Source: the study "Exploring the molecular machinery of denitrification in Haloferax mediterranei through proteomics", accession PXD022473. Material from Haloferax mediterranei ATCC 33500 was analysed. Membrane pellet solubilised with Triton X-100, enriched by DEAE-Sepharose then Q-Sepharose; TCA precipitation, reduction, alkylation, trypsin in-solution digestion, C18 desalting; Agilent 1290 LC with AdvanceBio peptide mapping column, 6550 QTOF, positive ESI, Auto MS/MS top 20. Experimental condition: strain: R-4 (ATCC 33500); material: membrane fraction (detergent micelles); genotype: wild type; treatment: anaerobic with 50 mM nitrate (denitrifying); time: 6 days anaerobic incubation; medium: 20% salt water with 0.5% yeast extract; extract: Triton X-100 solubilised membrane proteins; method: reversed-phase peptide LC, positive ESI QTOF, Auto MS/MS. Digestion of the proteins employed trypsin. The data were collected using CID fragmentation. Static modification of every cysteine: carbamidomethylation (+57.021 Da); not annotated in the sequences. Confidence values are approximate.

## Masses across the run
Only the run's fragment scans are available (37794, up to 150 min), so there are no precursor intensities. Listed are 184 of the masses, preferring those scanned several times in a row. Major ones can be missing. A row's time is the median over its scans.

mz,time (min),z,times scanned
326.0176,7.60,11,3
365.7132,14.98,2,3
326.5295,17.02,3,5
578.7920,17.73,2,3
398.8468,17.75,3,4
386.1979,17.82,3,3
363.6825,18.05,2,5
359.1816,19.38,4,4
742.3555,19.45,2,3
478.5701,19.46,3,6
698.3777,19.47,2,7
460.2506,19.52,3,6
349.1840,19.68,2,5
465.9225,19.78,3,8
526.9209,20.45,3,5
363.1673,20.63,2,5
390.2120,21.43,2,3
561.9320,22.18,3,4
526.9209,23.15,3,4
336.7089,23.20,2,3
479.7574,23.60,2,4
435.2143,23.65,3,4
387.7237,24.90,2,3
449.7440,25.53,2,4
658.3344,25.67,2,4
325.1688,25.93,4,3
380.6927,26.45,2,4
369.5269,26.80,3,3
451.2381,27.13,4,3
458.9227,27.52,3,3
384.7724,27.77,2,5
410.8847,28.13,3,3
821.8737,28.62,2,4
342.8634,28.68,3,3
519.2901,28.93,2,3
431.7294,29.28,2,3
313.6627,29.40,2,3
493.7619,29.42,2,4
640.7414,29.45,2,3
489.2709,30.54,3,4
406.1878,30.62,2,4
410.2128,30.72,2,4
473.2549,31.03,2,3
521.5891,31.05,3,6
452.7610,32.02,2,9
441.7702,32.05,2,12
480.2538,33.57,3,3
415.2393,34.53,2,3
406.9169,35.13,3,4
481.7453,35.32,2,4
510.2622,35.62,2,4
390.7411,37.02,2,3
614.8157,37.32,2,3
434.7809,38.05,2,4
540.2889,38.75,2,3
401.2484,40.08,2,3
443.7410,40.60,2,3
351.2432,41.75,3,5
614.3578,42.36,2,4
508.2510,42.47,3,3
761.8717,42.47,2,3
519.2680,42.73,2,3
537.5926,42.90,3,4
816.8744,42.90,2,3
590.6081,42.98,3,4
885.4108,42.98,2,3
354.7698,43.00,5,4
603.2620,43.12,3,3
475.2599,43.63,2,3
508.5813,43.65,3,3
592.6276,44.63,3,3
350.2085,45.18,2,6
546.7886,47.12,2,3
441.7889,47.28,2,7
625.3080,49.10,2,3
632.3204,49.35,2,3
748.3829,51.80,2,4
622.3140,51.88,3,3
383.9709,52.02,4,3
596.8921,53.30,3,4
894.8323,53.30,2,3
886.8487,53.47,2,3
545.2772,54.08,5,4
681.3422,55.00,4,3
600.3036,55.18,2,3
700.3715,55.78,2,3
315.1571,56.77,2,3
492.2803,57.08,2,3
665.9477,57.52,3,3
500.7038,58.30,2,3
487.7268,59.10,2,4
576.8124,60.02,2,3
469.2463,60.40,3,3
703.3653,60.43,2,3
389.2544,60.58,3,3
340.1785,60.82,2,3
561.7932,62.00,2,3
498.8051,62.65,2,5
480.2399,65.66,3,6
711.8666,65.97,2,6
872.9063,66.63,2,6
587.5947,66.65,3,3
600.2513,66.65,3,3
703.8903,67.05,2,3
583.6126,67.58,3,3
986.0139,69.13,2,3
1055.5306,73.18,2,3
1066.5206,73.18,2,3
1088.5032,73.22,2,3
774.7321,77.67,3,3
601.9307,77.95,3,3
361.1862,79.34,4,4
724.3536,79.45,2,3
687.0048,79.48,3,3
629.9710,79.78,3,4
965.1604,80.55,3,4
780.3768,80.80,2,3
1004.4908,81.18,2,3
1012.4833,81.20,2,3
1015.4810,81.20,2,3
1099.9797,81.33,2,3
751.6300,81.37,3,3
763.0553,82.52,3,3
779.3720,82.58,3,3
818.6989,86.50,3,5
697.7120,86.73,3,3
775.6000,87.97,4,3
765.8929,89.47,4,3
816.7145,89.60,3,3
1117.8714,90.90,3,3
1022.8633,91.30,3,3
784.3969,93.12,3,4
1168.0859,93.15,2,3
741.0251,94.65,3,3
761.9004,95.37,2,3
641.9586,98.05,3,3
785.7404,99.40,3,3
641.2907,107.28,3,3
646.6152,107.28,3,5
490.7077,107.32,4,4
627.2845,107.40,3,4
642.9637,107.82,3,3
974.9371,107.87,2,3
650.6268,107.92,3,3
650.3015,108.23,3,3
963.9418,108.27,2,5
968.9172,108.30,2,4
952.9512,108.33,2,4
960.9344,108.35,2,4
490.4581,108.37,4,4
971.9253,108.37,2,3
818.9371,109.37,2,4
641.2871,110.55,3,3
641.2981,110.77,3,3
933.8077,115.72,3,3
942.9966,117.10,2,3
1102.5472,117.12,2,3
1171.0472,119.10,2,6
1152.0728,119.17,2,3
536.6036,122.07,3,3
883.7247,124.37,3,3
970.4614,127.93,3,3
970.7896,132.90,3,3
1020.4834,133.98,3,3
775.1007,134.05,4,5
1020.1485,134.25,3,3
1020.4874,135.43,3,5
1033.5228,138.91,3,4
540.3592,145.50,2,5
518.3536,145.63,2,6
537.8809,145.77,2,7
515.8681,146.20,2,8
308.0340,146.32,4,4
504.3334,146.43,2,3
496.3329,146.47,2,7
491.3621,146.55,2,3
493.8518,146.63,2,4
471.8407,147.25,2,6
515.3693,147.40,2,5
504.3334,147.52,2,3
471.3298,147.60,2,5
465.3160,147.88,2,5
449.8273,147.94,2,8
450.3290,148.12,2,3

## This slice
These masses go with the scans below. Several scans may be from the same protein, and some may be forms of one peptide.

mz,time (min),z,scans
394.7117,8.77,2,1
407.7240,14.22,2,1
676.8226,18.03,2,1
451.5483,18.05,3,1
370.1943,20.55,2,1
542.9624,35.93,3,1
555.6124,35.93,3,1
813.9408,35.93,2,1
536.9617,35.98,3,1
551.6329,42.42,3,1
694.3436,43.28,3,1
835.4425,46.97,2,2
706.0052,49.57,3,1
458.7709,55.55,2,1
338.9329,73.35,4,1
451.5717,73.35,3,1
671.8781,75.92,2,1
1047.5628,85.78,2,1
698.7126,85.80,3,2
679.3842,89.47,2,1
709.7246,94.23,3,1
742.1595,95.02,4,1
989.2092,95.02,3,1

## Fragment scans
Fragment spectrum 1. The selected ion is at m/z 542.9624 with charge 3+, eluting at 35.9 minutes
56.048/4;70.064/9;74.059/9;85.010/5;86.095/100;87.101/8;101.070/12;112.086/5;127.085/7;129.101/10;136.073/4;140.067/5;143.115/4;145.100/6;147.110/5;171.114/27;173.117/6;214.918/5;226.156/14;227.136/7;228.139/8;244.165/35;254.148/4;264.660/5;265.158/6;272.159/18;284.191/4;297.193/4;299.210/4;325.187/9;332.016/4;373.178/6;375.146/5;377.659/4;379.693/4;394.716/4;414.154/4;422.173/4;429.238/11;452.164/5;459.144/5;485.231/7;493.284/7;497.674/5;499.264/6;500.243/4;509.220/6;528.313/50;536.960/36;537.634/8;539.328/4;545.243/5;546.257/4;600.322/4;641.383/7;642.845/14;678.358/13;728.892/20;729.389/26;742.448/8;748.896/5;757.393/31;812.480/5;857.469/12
Best hit: LGTASDPKDTIVGQPK
Confidence in the match: 0.99
Other possibilities: none close
From: Nitrous-oxide reductase (nosZ, I3R9L6)
Peak assignments: 147.11: y1 +K | 244.17: y2 +P | 429.24: y4 +GQ | 528.31: y5 +V | 264.66: y5^2 | 742.45: y7 +TI | 857.47: y8 +D | 493.28: y9^2 +K | 642.85: y12^2 +SDP | 678.36: y13^2 +A | 728.89: y14^2 +T | 757.39: y15^2 +G | 171.11: b2 +LG | 272.16: b3 +T | 129.10: y1-H2O | 226.16: y2-H2O | 227.14: y2-NH3 | 254.15: b3-H2O | 325.19: b4-H2O | 485.23: b10-NH3^2 | 143.12: a2 | 536.96: precursor-H2O^3 | 70.06: imm P | 74.06: imm T | 86.10: imm L/I | 101.07: imm Q | 729.39: y14^2+i

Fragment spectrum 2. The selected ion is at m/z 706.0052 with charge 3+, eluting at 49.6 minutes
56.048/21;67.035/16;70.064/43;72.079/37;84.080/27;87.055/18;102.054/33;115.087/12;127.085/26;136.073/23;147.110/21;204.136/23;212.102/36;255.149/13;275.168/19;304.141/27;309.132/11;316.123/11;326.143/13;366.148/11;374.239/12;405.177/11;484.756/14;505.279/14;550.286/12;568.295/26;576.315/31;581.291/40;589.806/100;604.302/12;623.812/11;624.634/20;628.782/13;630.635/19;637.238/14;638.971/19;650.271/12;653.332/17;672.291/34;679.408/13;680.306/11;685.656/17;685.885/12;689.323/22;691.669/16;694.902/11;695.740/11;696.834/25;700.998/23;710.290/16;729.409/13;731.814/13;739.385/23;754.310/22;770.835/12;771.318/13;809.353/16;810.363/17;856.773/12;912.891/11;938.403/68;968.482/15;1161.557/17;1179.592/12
Best hit: SPHCVEVEPNGK(+43.01)YAMVAGK
Confidence in the match: 0.90
Other possibilities: none close
From: Nitrous-oxide reductase (nosZ, I3R9L6)
Peak assignments: 147.11: y1 +K | 204.14: y2 +G | 275.17: y3 +A | 374.24: y4 +V | 505.28: y5 +M | 576.32: y6 +A | 739.39: y7 +Y | 589.81: y11^2 | 710.29: b6 | 809.35: b7 +V | 405.18: b7^2 | 938.40: b8 +E | 689.32: b12^2 | 770.84: b13^2 +Y | 1161.56: y11-NH3 | 581.29: y11-NH3^2 | 304.14: b3-H2O | 680.31: b12-H2O^2 | 912.89: b16-NH3^2 | 212.10: internal PN | 366.15: internal YAM | 70.06: imm P | 72.08: imm V | 84.08: imm K-NH3 | 87.06: imm N | 102.05: imm E

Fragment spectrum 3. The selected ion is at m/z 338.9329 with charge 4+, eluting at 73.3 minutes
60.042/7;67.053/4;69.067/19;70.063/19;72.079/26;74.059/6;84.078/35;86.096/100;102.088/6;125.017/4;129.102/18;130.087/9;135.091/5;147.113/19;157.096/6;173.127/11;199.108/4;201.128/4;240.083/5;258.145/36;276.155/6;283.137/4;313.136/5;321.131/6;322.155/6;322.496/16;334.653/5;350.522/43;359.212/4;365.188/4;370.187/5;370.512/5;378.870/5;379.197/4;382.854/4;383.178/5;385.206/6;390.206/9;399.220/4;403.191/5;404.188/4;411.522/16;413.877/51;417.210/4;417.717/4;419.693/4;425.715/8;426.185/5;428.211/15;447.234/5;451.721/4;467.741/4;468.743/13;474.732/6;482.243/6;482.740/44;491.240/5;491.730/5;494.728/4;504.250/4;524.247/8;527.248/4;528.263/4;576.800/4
Best hit: LSPTVSIIDIEK with a potassium ion in place of a proton (+37.956 Da); the site is not settled
Confidence in the match: 0.90
Other possibilities: none close
From: Nitrous-oxide reductase (nosZ, I3R9L6)
Peak assignments: 147.11: y1 +K | 74.06: y1^2 | 276.16: y2 +E | 428.21: y7^2 | 528.26: y9^2 +TV | 576.80: y10^2 +P | 399.22: b4 | 129.10: y1-H2O | 130.09: y1-NH3 | 258.15: y2-H2O | 419.69: y7-NH3^2 | 468.74: y8-H2O^2 | 173.13: a2 | 385.21: internal SPTV | 70.06: imm P | 72.08: imm V | 86.10: imm L/I

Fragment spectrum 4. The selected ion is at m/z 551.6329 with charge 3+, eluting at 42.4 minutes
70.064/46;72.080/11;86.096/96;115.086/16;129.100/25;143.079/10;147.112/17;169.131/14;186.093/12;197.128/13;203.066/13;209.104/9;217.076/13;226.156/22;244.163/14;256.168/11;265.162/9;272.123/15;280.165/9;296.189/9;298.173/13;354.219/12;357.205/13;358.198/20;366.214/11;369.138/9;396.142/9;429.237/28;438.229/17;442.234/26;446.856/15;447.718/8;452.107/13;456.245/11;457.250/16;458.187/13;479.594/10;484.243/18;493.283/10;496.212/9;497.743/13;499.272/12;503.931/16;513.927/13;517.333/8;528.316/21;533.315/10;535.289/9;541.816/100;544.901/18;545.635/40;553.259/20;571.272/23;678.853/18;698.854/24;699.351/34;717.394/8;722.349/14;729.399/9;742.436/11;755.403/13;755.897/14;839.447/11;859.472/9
Relative to scan 1, this peptide measures about 26.01 Da heavier. Shared peaks include scan 1's y1, y2, y4, y5, y7 and y9^2. Moved by the same mass: scan 1's b2 to 197.13, b3 to 298.17.
Best hit: (+26.02)-LGTASDPKDTIVGQPK
Confidence in the match: 0.85
Other possibilities: none close
From: Nitrous-oxide reductase (nosZ, I3R9L6)
Peak assignments: 147.11: y1 +K | 244.16: y2 +P | 429.24: y4 +GQ | 528.32: y5 +V | 742.44: y7 +TI | 493.28: y9^2 +KD | 541.82: y10^2 +P | 197.13: b2 +(+26.02)-LG | 298.17: b3 +T | 456.25: b5 +AS | 571.27: b6 +D | 839.45: y8-H2O | 280.17: b3-H2O | 438.23: b5-H2O | 553.26: b6-H2O | 447.72: b9-NH3^2 | 497.74: b10-H2O^2 | 169.13: a2 | 545.64: precursor-H2O^3 | 203.07: internal SD | 70.06: imm P | 72.08: imm V | 86.10: imm L/I

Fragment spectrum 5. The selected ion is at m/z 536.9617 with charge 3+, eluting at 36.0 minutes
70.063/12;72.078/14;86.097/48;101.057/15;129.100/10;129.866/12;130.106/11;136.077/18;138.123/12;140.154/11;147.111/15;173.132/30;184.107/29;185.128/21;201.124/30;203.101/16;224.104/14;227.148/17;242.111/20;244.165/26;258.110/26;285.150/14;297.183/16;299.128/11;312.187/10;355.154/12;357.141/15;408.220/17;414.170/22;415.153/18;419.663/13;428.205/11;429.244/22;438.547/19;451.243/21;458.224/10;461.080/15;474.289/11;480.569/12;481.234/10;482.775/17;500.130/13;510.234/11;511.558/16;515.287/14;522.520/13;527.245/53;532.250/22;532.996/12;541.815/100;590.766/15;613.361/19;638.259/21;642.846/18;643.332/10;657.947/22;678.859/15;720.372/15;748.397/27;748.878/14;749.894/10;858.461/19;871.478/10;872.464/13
Best hit: LGT(-18.01)ASDPKDTIVGQPK
Confidence in the match: 0.35
Other possibilities: none close
From: Nitrous-oxide reductase (nosZ, I3R9L6), if the peptide is right
Peak assignments: 147.11: y1 +K | 244.17: y2 +P | 429.24: y4 +GQ | 541.82: y10^2 | 642.85: y12^2 +SD | 748.40: y15^2 +GT(-18.01)A | 527.25: b6 | 224.10: internal T(-18.01)AS-H2O | 242.11: internal T(-18.01)AS | 357.14: internal T(-18.01)ASD | 70.06: imm P | 72.08: imm V | 86.10: imm L/I

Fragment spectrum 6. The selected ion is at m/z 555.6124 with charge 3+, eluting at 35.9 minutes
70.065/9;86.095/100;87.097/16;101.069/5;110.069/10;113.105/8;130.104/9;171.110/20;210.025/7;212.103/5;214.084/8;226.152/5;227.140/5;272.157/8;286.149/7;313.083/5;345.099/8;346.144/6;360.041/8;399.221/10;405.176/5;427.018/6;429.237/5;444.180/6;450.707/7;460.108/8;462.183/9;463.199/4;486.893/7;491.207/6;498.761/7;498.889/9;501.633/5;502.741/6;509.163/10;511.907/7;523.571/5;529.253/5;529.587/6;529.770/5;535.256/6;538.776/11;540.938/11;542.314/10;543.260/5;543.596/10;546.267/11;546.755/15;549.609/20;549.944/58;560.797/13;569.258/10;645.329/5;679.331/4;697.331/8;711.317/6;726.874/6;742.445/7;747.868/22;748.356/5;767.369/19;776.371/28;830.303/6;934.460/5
Best hit: LGTASDPKDTIVGQPK with a calcium ion in place of two protons (+37.947 Da) (unlocalised)
Confidence in the match: 0.30
Other possibilities: none close
From: Nitrous-oxide reductase (nosZ, I3R9L6), if the peptide is right
Peak assignments: 429.24: y4 | 742.45: y7 +TIV | 697.33: y13^2 | 747.87: y14^2 +T | 776.37: y15^2 +G | 171.11: b2 +LG | 272.16: b3 +T | 569.26: b11^2 | 226.15: y2-H2O | 227.14: y2-NH3 | 767.37: y15-H2O^2 | 549.61: precursor-H2O^3 | 549.94: precursor-NH3^3 | 70.07: imm P | 86.10: imm L/I | 87.10: imm L/I+i

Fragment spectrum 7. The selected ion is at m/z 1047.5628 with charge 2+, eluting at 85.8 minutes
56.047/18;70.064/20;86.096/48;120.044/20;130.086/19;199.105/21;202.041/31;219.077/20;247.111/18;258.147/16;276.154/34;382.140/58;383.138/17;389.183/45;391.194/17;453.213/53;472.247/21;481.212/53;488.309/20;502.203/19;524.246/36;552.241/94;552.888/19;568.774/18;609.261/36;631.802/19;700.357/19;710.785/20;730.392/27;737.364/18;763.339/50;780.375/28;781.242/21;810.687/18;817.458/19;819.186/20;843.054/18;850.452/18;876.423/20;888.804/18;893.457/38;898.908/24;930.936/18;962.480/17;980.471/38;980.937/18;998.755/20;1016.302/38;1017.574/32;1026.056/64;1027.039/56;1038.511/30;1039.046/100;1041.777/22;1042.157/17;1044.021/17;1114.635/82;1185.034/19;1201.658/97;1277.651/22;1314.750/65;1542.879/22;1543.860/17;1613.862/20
Best hit: YAM(+15.99)VAGK(+43.01)LSPTVSIIDIEK
Confidence in the match: 0.85
Other possibilities: none close
From: Nitrous-oxide reductase (nosZ, I3R9L6)
Peak assignments: 276.15: y2 +EK | 817.46: y7 | 1017.57: y9 +TV | 1114.64: y10 +P | 1201.66: y11 +S | 1314.75: y12 +L | 1542.88: y14 +GK(+43.01) | 382.14: b3 +YAM(+15.99) | 481.21: b4 +V | 552.24: b5 +A | 609.26: b6 +G | 780.38: b7 +K(+43.01) | 893.46: b8 +L | 980.47: b9 +S | 1277.65: b12 +PTV | 130.09: y1-NH3 | 258.15: y2-H2O | 763.34: b7-NH3 | 876.42: b8-NH3 | 962.48: b9-H2O | 730.39: b14-H2O^2 | 453.21: a4 | 1039.05: precursor-NH3^2 | 199.11: internal PT | 219.08: internal AM(+15.99) | 247.11: internal M(+15.99)V | 389.18: internal AM(+15.99)VA | 70.06: imm P | 86.10: imm L/I

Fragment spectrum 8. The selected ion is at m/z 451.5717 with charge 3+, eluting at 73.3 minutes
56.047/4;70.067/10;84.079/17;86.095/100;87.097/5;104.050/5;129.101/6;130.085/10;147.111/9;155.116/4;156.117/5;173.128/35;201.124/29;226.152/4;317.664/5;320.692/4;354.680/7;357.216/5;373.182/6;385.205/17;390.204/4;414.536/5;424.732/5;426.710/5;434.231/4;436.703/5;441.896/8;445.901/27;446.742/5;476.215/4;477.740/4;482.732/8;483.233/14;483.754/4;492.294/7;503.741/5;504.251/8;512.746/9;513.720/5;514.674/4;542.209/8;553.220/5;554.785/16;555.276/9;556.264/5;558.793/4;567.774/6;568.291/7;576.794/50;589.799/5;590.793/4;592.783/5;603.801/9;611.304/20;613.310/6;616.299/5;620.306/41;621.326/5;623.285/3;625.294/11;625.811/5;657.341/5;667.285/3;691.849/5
Best hit: LSPTVSIIDIEK + a calcium ion in place of two protons (+37.947 Da) (site open)
Confidence in the match: 0.25
Other possibilities: none close
From: Nitrous-oxide reductase (nosZ, I3R9L6), if the peptide is right
Peak assignments: 147.11: y1 +K | 542.21: y4 +D(+37.95)IE | 477.74: y8^2 | 576.79: y10^2 +PT | 620.31: y11^2 +S | 201.12: b2 +LS | 129.10: y1-H2O | 130.09: y1-NH3 | 611.30: y11-H2O^2 | 173.13: a2 | 445.90: precursor-NH3^3 | 385.21: internal SPTV | 70.07: imm P | 84.08: imm K-NH3 | 86.10: imm L/I | 87.10: imm L/I+i

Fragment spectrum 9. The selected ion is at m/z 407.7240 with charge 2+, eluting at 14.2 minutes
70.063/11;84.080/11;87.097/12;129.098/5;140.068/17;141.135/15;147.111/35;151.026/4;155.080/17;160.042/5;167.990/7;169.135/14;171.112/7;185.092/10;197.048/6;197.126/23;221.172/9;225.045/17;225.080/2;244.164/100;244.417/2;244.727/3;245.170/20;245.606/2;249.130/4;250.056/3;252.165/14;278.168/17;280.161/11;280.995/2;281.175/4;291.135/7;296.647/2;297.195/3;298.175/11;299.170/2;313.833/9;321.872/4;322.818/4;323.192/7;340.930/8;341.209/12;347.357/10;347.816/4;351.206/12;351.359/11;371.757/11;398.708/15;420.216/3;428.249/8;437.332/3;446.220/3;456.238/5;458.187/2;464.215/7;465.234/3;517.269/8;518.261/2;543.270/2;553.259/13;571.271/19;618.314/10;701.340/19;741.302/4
Relative to scan 4, the neutral mass is about 838.44 Da lighter. Shared peaks include that scan's b2, b3, b5, b6, y1 and y2.
Best hit: (+26.02)-LGTASDPK
Confidence in the match: 0.50
Other possibilities: none close
From: Nitrous-oxide reductase (nosZ, I3R9L6), if the peptide is right
Peak assignments: 147.11: y1 +K | 244.16: y2 +P | 446.22: y4 +SD | 517.27: y5 +A | 618.31: y6 +T | 197.13: b2 +(+26.02)-LG | 298.18: b3 +T | 456.24: b5 +AS | 571.27: b6 +D | 280.16: b3-H2O | 351.21: b4-H2O | 553.26: b6-H2O | 169.14: a2 | 428.25: a5 | 398.71: precursor-H2O^2 | 70.06: imm P | 84.08: imm K-NH3

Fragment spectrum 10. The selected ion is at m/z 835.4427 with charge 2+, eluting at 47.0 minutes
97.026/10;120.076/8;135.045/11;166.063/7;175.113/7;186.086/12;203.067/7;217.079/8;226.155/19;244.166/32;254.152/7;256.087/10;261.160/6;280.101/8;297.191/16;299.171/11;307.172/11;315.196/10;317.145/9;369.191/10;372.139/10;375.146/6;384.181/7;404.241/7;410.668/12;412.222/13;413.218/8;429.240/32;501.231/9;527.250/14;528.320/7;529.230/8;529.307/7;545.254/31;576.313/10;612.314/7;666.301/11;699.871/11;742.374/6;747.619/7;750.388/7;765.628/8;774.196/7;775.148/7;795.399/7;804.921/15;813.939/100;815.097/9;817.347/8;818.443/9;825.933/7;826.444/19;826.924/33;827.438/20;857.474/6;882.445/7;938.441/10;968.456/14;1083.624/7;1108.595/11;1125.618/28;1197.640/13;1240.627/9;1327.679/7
Relative to scan 1, this peptide measures about 43.01 Da heavier. The peaks in common include that scan's y2, y4, y5 and y8. Moved by the same mass, divided by the ion's charge: scan 1's y13^2 to 699.87, y14^2 to 750.39.
Best hit: LGTASDPK(+43.01)DTIVGQPK
Confidence in the match: 0.85
Other possibilities: none close
From: Nitrous-oxide reductase (nosZ, I3R9L6)
Peak assignments: 244.17: y2 +PK | 429.24: y4 +GQ | 528.32: y5 +V | 857.47: y8 +DTI | 1125.62: y10 +PK(+43.01) | 1327.68: y12 +SD | 699.87: y13^2 +A | 750.39: y14^2 +T | 545.25: b6 | 226.16: y2-H2O | 1108.60: y10-NH3 | 254.15: b3-H2O | 412.22: b5-H2O | 527.25: b6-H2O | 795.40: b8-H2O | 612.31: b12-H2O^2 | 826.44: precursor-H2O^2 | 826.92: precursor-NH3^2 | 317.15: internal GTAS

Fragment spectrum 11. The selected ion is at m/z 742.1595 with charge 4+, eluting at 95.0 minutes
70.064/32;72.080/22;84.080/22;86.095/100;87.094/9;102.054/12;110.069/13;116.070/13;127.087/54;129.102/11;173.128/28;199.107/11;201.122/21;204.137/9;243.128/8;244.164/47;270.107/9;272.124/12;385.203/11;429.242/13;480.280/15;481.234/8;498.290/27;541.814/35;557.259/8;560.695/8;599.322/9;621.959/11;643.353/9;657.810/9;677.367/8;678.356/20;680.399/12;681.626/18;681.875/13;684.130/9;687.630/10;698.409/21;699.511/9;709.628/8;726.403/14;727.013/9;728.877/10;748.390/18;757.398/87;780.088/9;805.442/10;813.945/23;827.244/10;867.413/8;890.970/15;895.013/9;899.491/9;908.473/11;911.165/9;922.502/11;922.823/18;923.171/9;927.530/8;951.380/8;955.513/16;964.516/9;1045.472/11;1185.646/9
Best hit: LSPTVSIIDIEK(+43.01)LGTASDPKDTIVGQPK
Confidence in the match: 0.40
Other possibilities: none close
From: Nitrous-oxide reductase (nosZ, I3R9L6), if the peptide is right
Peak assignments: 244.16: y2 +PK | 429.24: y4 +GQ | 541.81: y10^2 | 599.32: y11^2 +D | 678.36: y13^2 +AS | 728.88: y14^2 +T | 757.40: y15^2 +G | 813.95: y16^2 +L | 899.49: y17^2 +K(+43.01) | 922.50: y26^3 | 201.12: b2 +LS | 498.29: b5 +PTV | 698.41: b7 +SI | 129.10: y1-H2O | 748.39: y15-H2O^2 | 890.97: y17-NH3^2 | 955.51: y18-NH3^2 | 480.28: b5-H2O | 680.40: b7-H2O | 173.13: a2 | 199.11: internal PT | 385.20: internal SPTV | 70.06: imm P | 72.08: imm V | 84.08: imm K-NH3 | 86.10: imm L/I | 102.05: imm E

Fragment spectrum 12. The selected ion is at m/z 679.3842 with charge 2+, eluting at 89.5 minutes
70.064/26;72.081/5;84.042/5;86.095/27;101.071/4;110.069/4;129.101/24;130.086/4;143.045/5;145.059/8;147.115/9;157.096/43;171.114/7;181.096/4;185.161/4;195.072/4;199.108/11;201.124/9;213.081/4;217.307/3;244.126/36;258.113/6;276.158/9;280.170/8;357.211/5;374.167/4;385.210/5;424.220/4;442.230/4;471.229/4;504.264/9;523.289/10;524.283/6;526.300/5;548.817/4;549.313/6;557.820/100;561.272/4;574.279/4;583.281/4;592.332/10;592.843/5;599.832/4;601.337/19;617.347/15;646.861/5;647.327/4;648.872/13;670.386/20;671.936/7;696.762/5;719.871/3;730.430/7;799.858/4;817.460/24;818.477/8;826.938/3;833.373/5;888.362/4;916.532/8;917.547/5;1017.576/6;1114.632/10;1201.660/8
Compared with scan 7, this peptide measures about 736.36 Da lighter. The peaks in common include scan 7's y2, y7, y9, y10 and y11. Moved by the same mass: that scan's b8 to 157.10 (b1 here).
Best hit: (+43.01)-LSPTVSIIDIEK
Confidence in the match: 0.85
Other possibilities: none close
From: Nitrous-oxide reductase (nosZ, I3R9L6)
Peak assignments: 147.12: y1 +K | 276.16: y2 +E | 504.26: y4 +DI | 617.35: y5 +I | 730.43: y6 +I | 817.46: y7 +S | 916.53: y8 +V | 1017.58: y9 +T | 1114.63: y10 +P | 557.82: y10^2 | 1201.66: y11 +S | 601.34: y11^2 | 157.10: b1 +(+43.01)-L | 244.13: b2 +S | 442.23: b4 +PT | 130.09: y1-NH3 | 357.21: y6-NH3^2 | 548.82: y10-H2O^2 | 549.31: y10-NH3^2 | 592.33: y11-H2O^2 | 424.22: b4-H2O | 523.29: b5-H2O | 129.10: a1 | 181.10: internal PT-H2O | 199.11: internal PT | 201.12: internal TV | 70.06: imm P | 72.08: imm V | 86.10: imm L/I

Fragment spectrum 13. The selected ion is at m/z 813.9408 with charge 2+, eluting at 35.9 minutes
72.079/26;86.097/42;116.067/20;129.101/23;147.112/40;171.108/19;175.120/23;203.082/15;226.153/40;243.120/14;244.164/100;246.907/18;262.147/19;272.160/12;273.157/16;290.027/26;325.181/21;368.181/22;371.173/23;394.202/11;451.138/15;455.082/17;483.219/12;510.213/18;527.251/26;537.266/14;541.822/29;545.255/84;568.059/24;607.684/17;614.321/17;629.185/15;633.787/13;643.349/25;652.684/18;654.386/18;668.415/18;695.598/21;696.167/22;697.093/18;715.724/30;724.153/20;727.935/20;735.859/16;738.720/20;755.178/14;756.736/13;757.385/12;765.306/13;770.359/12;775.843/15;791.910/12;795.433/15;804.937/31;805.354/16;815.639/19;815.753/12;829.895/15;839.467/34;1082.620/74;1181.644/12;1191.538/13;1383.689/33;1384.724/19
The same neutral mass as scan 1, at another charge and at about the same time. Recurring here: that scan's b3, y1, y2 and y15^2.
Best hit: LGTASDPKDTIVGQPK
Confidence in the match: 0.90
Other possibilities: none close
From: Nitrous-oxide reductase (nosZ, I3R9L6)
Peak assignments: 147.11: y1 +K | 244.16: y2 +P | 1082.62: y10 | 541.82: y10^2 | 757.39: y15^2 | 272.16: b3 +LGT | 545.26: b6 +ASD | 1383.69: b14 | 129.10: y1-H2O | 226.15: y2-H2O | 839.47: y8-H2O | 325.18: b4-H2O | 527.25: b6-H2O | 804.94: precursor-H2O^2 | 72.08: imm V | 86.10: imm L/I

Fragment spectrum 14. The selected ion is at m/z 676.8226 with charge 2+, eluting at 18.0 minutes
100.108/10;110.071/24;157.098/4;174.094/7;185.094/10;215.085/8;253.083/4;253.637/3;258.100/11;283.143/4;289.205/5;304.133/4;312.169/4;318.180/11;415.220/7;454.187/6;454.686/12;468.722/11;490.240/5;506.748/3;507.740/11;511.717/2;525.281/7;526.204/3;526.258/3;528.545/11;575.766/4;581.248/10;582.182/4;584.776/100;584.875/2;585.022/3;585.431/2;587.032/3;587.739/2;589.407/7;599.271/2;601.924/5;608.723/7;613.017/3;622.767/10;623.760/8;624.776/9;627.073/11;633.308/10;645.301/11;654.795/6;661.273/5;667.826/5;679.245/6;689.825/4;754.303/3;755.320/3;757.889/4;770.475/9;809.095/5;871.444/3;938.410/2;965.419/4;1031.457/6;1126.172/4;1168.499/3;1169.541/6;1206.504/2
Best hit: SPHCVEVEPNGK
Confidence in the match: 0.90
Other possibilities: none close
From: Nitrous-oxide reductase (nosZ, I3R9L6)
Peak assignments: 318.18: y3 +NGK | 871.44: y8 | 584.78: y10^2 +HC | 633.31: y11^2 +P | 185.09: b2 +SP | 581.25: b5 +HCV | 938.41: b8 +EVE | 1206.50: b11 +PNG | 526.26: y5-H2O | 507.74: y9-NH3^2 | 575.77: y10-H2O^2 | 624.78: y11-NH3^2 | 157.10: a2 | 110.07: imm H

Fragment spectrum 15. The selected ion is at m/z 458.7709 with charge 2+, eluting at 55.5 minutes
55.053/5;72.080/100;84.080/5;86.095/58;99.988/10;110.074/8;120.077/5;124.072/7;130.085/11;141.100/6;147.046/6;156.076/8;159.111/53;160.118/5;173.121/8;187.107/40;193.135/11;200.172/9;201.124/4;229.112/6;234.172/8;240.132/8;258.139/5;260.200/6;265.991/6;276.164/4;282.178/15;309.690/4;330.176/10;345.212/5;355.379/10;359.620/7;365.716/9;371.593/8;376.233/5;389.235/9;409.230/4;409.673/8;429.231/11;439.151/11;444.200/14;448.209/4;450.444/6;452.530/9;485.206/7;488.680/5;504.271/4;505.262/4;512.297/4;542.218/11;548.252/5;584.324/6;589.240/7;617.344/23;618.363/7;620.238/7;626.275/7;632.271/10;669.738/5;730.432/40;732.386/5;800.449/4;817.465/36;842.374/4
Compared with scan 12, this peptide measures about 441.23 Da lighter. Shared peaks include scan 12's y4, y5, y6 and y7.
Best hit: VSIIDIEK
Confidence in the match: 0.98
Other possibilities: none close
From: Nitrous-oxide reductase (nosZ, I3R9L6)
Peak assignments: 389.24: y3 +IEK | 504.27: y4 +D | 617.34: y5 +I | 730.43: y6 +I | 365.72: y6^2 | 817.47: y7 +S | 409.23: y7^2 | 187.11: b2 +VS | 130.09: y1-NH3 | 258.14: y2-H2O | 800.45: y7-NH3 | 282.18: b3-H2O | 159.11: a2 | 201.12: internal SI | 429.23: internal SIID | 72.08: imm V | 84.08: imm K-NH3 | 86.10: imm L/I

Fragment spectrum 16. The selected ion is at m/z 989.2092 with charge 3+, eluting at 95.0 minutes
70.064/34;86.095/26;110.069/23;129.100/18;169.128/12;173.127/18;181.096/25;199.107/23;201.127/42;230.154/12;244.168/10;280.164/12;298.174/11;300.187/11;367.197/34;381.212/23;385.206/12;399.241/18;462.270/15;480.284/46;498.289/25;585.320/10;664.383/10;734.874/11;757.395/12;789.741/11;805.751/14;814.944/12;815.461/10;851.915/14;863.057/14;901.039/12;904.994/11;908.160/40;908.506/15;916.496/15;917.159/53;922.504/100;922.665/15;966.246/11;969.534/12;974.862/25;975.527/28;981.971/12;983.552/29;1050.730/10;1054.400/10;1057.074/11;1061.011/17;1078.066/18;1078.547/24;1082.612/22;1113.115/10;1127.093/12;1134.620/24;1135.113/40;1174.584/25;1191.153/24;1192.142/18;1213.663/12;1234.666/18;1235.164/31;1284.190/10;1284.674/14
Best hit: LSPTVSIIDIEK(+43.01)LGTASDPKDTIVGQPK
Confidence in the match: 0.30
Other possibilities: none close
From: Nitrous-oxide reductase (nosZ, I3R9L6), if the peptide is right
Peak assignments: 244.17: y2 +PK | 1082.61: y10 | 1284.67: y12 +SD | 757.40: y15^2 +GTA | 1078.07: y20^2 | 1134.62: y21^2 +I | 1191.15: y22^2 +I | 1234.67: y23^2 +S | 1284.19: y24^2 +V | 922.50: y26^3 +PT | 201.13: b2 +LS | 298.17: b3 +P | 498.29: b5 +TV | 585.32: b6 +S | 280.16: b3-H2O | 381.21: b4-H2O | 480.28: b5-H2O | 908.51: b9-H2O | 173.13: a2 | 385.21: internal SPTV | 70.06: imm P | 86.10: imm L/I | 1135.11: y21^2+i | 1235.16: y23^2+i

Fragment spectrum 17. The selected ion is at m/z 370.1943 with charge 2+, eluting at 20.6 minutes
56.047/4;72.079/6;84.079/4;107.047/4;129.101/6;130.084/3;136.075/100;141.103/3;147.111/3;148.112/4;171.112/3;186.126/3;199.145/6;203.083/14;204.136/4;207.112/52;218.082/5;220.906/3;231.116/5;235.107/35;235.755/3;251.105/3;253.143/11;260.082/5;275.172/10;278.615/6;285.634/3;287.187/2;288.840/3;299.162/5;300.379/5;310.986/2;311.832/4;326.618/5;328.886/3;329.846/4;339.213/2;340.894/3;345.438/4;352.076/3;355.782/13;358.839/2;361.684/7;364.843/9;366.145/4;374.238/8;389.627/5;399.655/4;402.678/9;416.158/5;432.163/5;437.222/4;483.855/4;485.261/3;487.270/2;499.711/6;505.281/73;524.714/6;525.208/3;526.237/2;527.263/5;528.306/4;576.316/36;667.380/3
Relative to scan 2, the neutral mass is about 1376.62 Da lighter. Recurring here: that scan's y1, y2, y3, y4, y5 and y6.
Best hit: YAMVAGK
Confidence in the match: 0.99
Other possibilities: none close
From: Nitrous-oxide reductase (nosZ, I3R9L6)
Peak assignments: 147.11: y1 +K | 204.14: y2 +G | 275.17: y3 +A | 374.24: y4 +V | 505.28: y5 +M | 253.14: y5^2 | 576.32: y6 +A | 235.11: b2 +YA | 366.15: b3 +M | 129.10: y1-H2O | 130.08: y1-NH3 | 207.11: a2 | 361.68: precursor-NH3^2 | 171.11: internal VA | 203.08: internal AM | 231.12: internal MV | 72.08: imm V | 84.08: imm K-NH3 | 136.08: imm Y

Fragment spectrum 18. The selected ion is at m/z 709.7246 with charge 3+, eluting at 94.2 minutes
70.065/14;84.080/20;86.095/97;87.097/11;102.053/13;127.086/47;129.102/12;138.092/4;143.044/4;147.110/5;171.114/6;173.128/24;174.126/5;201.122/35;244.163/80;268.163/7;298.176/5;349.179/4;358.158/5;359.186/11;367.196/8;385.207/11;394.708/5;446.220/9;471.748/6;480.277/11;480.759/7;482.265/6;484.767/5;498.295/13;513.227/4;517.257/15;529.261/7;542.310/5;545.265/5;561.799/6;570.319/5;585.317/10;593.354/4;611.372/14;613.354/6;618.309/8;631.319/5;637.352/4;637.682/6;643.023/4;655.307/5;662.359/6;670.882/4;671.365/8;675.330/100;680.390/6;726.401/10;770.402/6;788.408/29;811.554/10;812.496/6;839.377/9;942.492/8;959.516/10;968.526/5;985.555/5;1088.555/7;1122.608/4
Best hit: LSPTVSIIDIEK(+43.01)LGTASDPK
Confidence in the match: 0.90
Other possibilities: none close
From: Nitrous-oxide reductase (nosZ, I3R9L6)
Peak assignments: 147.11: y1 +K | 244.16: y2 +P | 359.19: y3 +D | 446.22: y4 +S | 517.26: y5 +A | 618.31: y6 +T | 675.33: y7 +G | 788.41: y8 +L | 394.71: y8^2 | 959.52: y9 +K(+43.01) | 1088.56: y10 +E | 201.12: b2 +LS | 298.18: b3 +P | 498.30: b5 +TV | 585.32: b6 +S | 942.49: b18^2 | 129.10: y1-H2O | 770.40: y8-H2O | 471.75: y9-NH3^2 | 480.28: b5-H2O | 680.39: b7-H2O | 173.13: a2 | 358.16: internal DIE | 385.21: internal SPTV | 529.26: internal DIEK(+43.01) | 611.37: internal PTVSII | 70.07: imm P | 84.08: imm K-NH3 | 86.10: imm L/I | 102.05: imm E | 87.10: imm L/I+i

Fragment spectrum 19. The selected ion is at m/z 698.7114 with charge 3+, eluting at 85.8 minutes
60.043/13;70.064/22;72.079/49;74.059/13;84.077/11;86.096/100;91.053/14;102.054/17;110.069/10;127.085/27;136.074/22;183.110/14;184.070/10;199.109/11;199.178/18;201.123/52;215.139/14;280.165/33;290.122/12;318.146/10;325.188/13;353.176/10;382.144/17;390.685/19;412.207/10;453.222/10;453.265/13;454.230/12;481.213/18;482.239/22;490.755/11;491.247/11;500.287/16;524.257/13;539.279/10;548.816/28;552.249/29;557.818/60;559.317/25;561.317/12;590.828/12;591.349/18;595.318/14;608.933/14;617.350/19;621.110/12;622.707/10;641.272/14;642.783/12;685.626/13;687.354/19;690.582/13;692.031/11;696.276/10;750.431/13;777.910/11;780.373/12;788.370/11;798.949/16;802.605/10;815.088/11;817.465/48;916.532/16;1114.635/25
Same neutral mass as scan 7, at another charge and at about the same time. The peaks in common include that scan's b3, b4, b5, b7, y7 and y10.
Best hit: YAM(+15.99)VAGK(+43.01)LSPTVSIIDIEK
Confidence in the match: 0.90
Other possibilities: none close
From: Nitrous-oxide reductase (nosZ, I3R9L6)
Peak assignments: 74.06: y1^2 +K | 617.35: y5 | 817.47: y7 +SI | 916.53: y8 +V | 1114.64: y10 +PT | 557.82: y10^2 | 382.14: b3 +YAM(+15.99) | 481.21: b4 +V | 552.25: b5 +A | 780.37: b7 +GK(+43.01) | 390.69: b7^2 | 490.76: b9^2 +LS | 539.28: b10^2 +P | 500.29: y9-H2O^2 | 548.82: y10-H2O^2 | 798.95: y15-NH3^2 | 318.15: b3-CH4SO | 482.24: b9-NH3^2 | 524.26: a5 | 199.11: internal PT | 201.12: internal LS | 60.04: imm S | 70.06: imm P | 72.08: imm V | 86.10: imm L/I | 102.05: imm E | 136.07: imm Y

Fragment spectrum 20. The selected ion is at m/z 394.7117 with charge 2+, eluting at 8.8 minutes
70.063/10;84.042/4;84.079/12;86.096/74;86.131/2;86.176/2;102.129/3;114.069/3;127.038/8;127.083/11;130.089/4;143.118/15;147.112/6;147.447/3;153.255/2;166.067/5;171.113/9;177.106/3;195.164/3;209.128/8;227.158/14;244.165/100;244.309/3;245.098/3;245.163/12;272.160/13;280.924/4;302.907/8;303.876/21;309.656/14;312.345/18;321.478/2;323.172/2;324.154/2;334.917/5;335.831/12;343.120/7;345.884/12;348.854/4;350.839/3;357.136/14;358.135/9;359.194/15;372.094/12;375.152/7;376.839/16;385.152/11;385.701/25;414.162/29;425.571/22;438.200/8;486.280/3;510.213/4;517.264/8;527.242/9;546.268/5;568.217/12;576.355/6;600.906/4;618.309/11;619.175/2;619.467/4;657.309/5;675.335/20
Against scan 1, the neutral mass is about 838.46 Da lighter. Shared peaks include that scan's b2, b3, y1 and y2. Moved by the same mass, divided by the ion's charge: scan 1's y14^2 to 309.66 (y6^2 here).
Best hit: LGTASDPK
Confidence in the match: 0.99
Other possibilities: none close
From: Nitrous-oxide reductase (nosZ, I3R9L6)
Peak assignments: 147.11: y1 +K | 244.17: y2 +P | 359.19: y3 +D | 517.26: y5 +AS | 618.31: y6 +T | 309.66: y6^2 | 675.34: y7 +G | 171.11: b2 +LG | 272.16: b3 +T | 657.31: y7-H2O | 527.24: b6-H2O | 143.12: a2 | 385.70: precursor-H2O^2 | 375.15: internal TASD | 70.06: imm P | 86.10: imm L/I

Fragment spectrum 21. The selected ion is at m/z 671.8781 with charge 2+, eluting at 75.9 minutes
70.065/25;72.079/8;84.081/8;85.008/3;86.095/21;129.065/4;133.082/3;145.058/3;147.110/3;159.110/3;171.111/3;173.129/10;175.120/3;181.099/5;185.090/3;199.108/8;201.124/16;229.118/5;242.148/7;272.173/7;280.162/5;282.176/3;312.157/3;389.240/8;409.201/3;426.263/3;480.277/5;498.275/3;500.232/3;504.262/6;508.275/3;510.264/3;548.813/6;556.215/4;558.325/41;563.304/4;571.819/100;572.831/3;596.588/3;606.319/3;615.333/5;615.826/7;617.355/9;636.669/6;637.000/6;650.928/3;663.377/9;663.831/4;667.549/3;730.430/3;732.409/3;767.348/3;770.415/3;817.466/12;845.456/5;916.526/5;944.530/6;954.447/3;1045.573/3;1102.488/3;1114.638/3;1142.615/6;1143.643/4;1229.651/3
Against scan 12, this peptide measures about 15.01 Da lighter. Shared peaks include that scan's y1, y4, y5, y6, y7 and y8.
Best hit: LSPT(+27.99)VSIIDIEK
Confidence in the match: 0.60
Other possibilities: LSPTVS(+27.99)IIDIEK (0.30)
Localization is not certain.
From: Nitrous-oxide reductase (nosZ, I3R9L6)
Peak assignments, assuming the first: 147.11: y1 +K | 389.24: y3 +IE | 504.26: y4 +D | 617.36: y5 +I | 730.43: y6 +I | 817.47: y7 +S | 916.53: y8 +V | 1045.57: y9 +T(+27.99) | 1142.62: y10 +P | 571.82: y10^2 | 1229.65: y11 +S | 615.33: y11^2 | 201.12: b2 +LS | 563.30: y10-NH3^2 | 606.32: y11-H2O^2 | 280.16: b3-H2O | 409.20: b4-H2O | 508.28: b5-H2O | 173.13: a2 | 185.09: internal SP | 229.12: internal T(+27.99)V | 70.07: imm P | 72.08: imm V | 84.08: imm K-NH3 | 86.10: imm L/I

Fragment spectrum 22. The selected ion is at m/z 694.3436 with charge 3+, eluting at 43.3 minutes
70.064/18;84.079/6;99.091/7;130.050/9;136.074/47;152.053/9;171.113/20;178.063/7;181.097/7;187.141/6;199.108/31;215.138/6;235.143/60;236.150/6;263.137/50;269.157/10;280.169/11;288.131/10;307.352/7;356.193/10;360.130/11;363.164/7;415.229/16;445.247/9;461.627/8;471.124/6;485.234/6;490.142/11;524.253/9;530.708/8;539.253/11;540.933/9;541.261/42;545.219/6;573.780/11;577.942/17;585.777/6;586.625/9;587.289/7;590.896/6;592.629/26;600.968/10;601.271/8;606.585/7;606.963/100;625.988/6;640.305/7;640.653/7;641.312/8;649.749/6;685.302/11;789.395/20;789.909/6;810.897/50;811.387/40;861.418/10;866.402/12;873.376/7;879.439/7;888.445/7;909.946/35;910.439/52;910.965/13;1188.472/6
Best hit: YVPTPKSPHCVEVEPNGK(+43.01)
Confidence in the match: 0.20
Other possibilities: YVPTPK(+43.01)SPHCVEVEPNGK (0.20)
Localization is not certain.
From: Nitrous-oxide reductase (nosZ, I3R9L6), if the peptide is right
Peak assignments, assuming the first: 181.10: y3^2 +NGK(+43.01) | 587.29: y5 +EP | 810.90: y14^2 | 861.42: y15^2 +T | 909.95: y16^2 +P | 606.96: y16^3 | 263.14: b2 +YV | 235.14: a2 | 70.06: imm P | 136.07: imm Y

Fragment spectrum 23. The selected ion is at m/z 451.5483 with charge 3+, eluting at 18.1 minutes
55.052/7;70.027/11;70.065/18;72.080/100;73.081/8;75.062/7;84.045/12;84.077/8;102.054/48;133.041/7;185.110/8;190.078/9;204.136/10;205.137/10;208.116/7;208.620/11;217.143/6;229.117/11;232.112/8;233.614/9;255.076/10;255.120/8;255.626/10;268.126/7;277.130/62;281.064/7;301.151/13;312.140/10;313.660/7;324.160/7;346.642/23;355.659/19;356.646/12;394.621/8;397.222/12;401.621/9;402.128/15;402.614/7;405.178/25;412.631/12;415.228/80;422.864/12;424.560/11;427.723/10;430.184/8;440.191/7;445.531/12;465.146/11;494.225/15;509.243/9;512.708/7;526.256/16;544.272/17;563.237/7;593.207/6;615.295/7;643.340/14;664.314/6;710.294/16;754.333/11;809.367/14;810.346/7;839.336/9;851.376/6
Against scan 2, this peptide measures about 763.37 Da lighter. Recurring here: scan 2's b6, b7, b7^2 and y2. Shifted by that mass, divided by the ion's charge: that scan's y11^2 to 208.12 (y4^2 here).
Best hit: SPHCVEVEPNGK
Confidence in the match: 0.90
Other possibilities: none close
From: Nitrous-oxide reductase (nosZ, I3R9L6)
Peak assignments: 204.14: y2 +GK | 415.23: y4 +PN | 208.12: y4^2 | 544.27: y5 +E | 643.34: y6 +V | 710.29: b6 | 809.37: b7 +V | 405.18: b7^2 | 301.15: y3-NH3 | 397.22: y4-H2O | 526.26: y5-H2O | 313.66: y6-NH3^2 | 427.72: y8-NH3^2 | 563.24: b5-H2O | 346.64: b6-H2O^2 | 229.12: internal VE | 70.07: imm P | 72.08: imm V | 84.05: imm E-H2O | 102.05: imm E | 133.04: imm C(cam)

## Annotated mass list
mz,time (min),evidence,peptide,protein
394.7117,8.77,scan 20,LGTASDPK,nosZ
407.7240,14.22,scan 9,(+26.02)-LGTASDPK (uncertain),"nosZ, if the peptide is right"
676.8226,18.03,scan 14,SPHCVEVEPNGK,nosZ
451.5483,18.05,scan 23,SPHCVEVEPNGK,nosZ
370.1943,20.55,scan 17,YAMVAGK,nosZ
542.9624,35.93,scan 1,LGTASDPKDTIVGQPK,nosZ
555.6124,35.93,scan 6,LGTASDPKDTIVGQPK with a calcium ion in place of two protons (+37.947 Da) (unlocalised) (only a guess),"nosZ, if the peptide is right"
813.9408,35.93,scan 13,LGTASDPKDTIVGQPK,nosZ
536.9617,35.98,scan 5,LGT(-18.01)ASDPKDTIVGQPK (only a guess),"nosZ, if the peptide is right"
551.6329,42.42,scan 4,(+26.02)-LGTASDPKDTIVGQPK,nosZ
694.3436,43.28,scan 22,YVPTPKSPHCVEVEPNGK(+43.01) (only a guess),"nosZ, if the peptide is right"
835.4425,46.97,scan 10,LGTASDPK(+43.01)DTIVGQPK,nosZ
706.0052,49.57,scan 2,SPHCVEVEPNGK(+43.01)YAMVAGK,nosZ
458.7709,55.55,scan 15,VSIIDIEK,nosZ
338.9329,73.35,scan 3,"LSPTVSIIDIEK and a potassium ion in place of a proton (+37.956 Da), position not fixed by the fragments",nosZ
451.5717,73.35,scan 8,LSPTVSIIDIEK + a calcium ion in place of two protons (+37.947 Da) (site open) (only a guess),"nosZ, if the peptide is right"
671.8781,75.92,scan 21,LSPT(+27.99)VSIIDIEK (site uncertain),nosZ
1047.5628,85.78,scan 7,YAM(+15.99)VAGK(+43.01)LSPTVSIIDIEK,nosZ
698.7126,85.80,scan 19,YAM(+15.99)VAGK(+43.01)LSPTVSIIDIEK,nosZ
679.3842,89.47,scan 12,(+43.01)-LSPTVSIIDIEK,nosZ
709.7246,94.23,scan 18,LSPTVSIIDIEK(+43.01)LGTASDPK,nosZ
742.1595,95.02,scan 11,LSPTVSIIDIEK(+43.01)LGTASDPKDTIVGQPK (only a guess),"nosZ, if the peptide is right"
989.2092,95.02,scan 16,LSPTVSIIDIEK(+43.01)LGTASDPKDTIVGQPK (only a guess),"nosZ, if the peptide is right"

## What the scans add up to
- Scans 1, 2, 3, 4, 7, 10, 12, 13, 14, 15, 17, 18, 19, 20, 21 and 23: 9 peptides of Nitrous-oxide reductase (nosZ, I3R9L6). These scans cover residues 362-408 of its 670 residues. Scans 5, 6, 8, 9, 11, 16 and 22 may belong here too.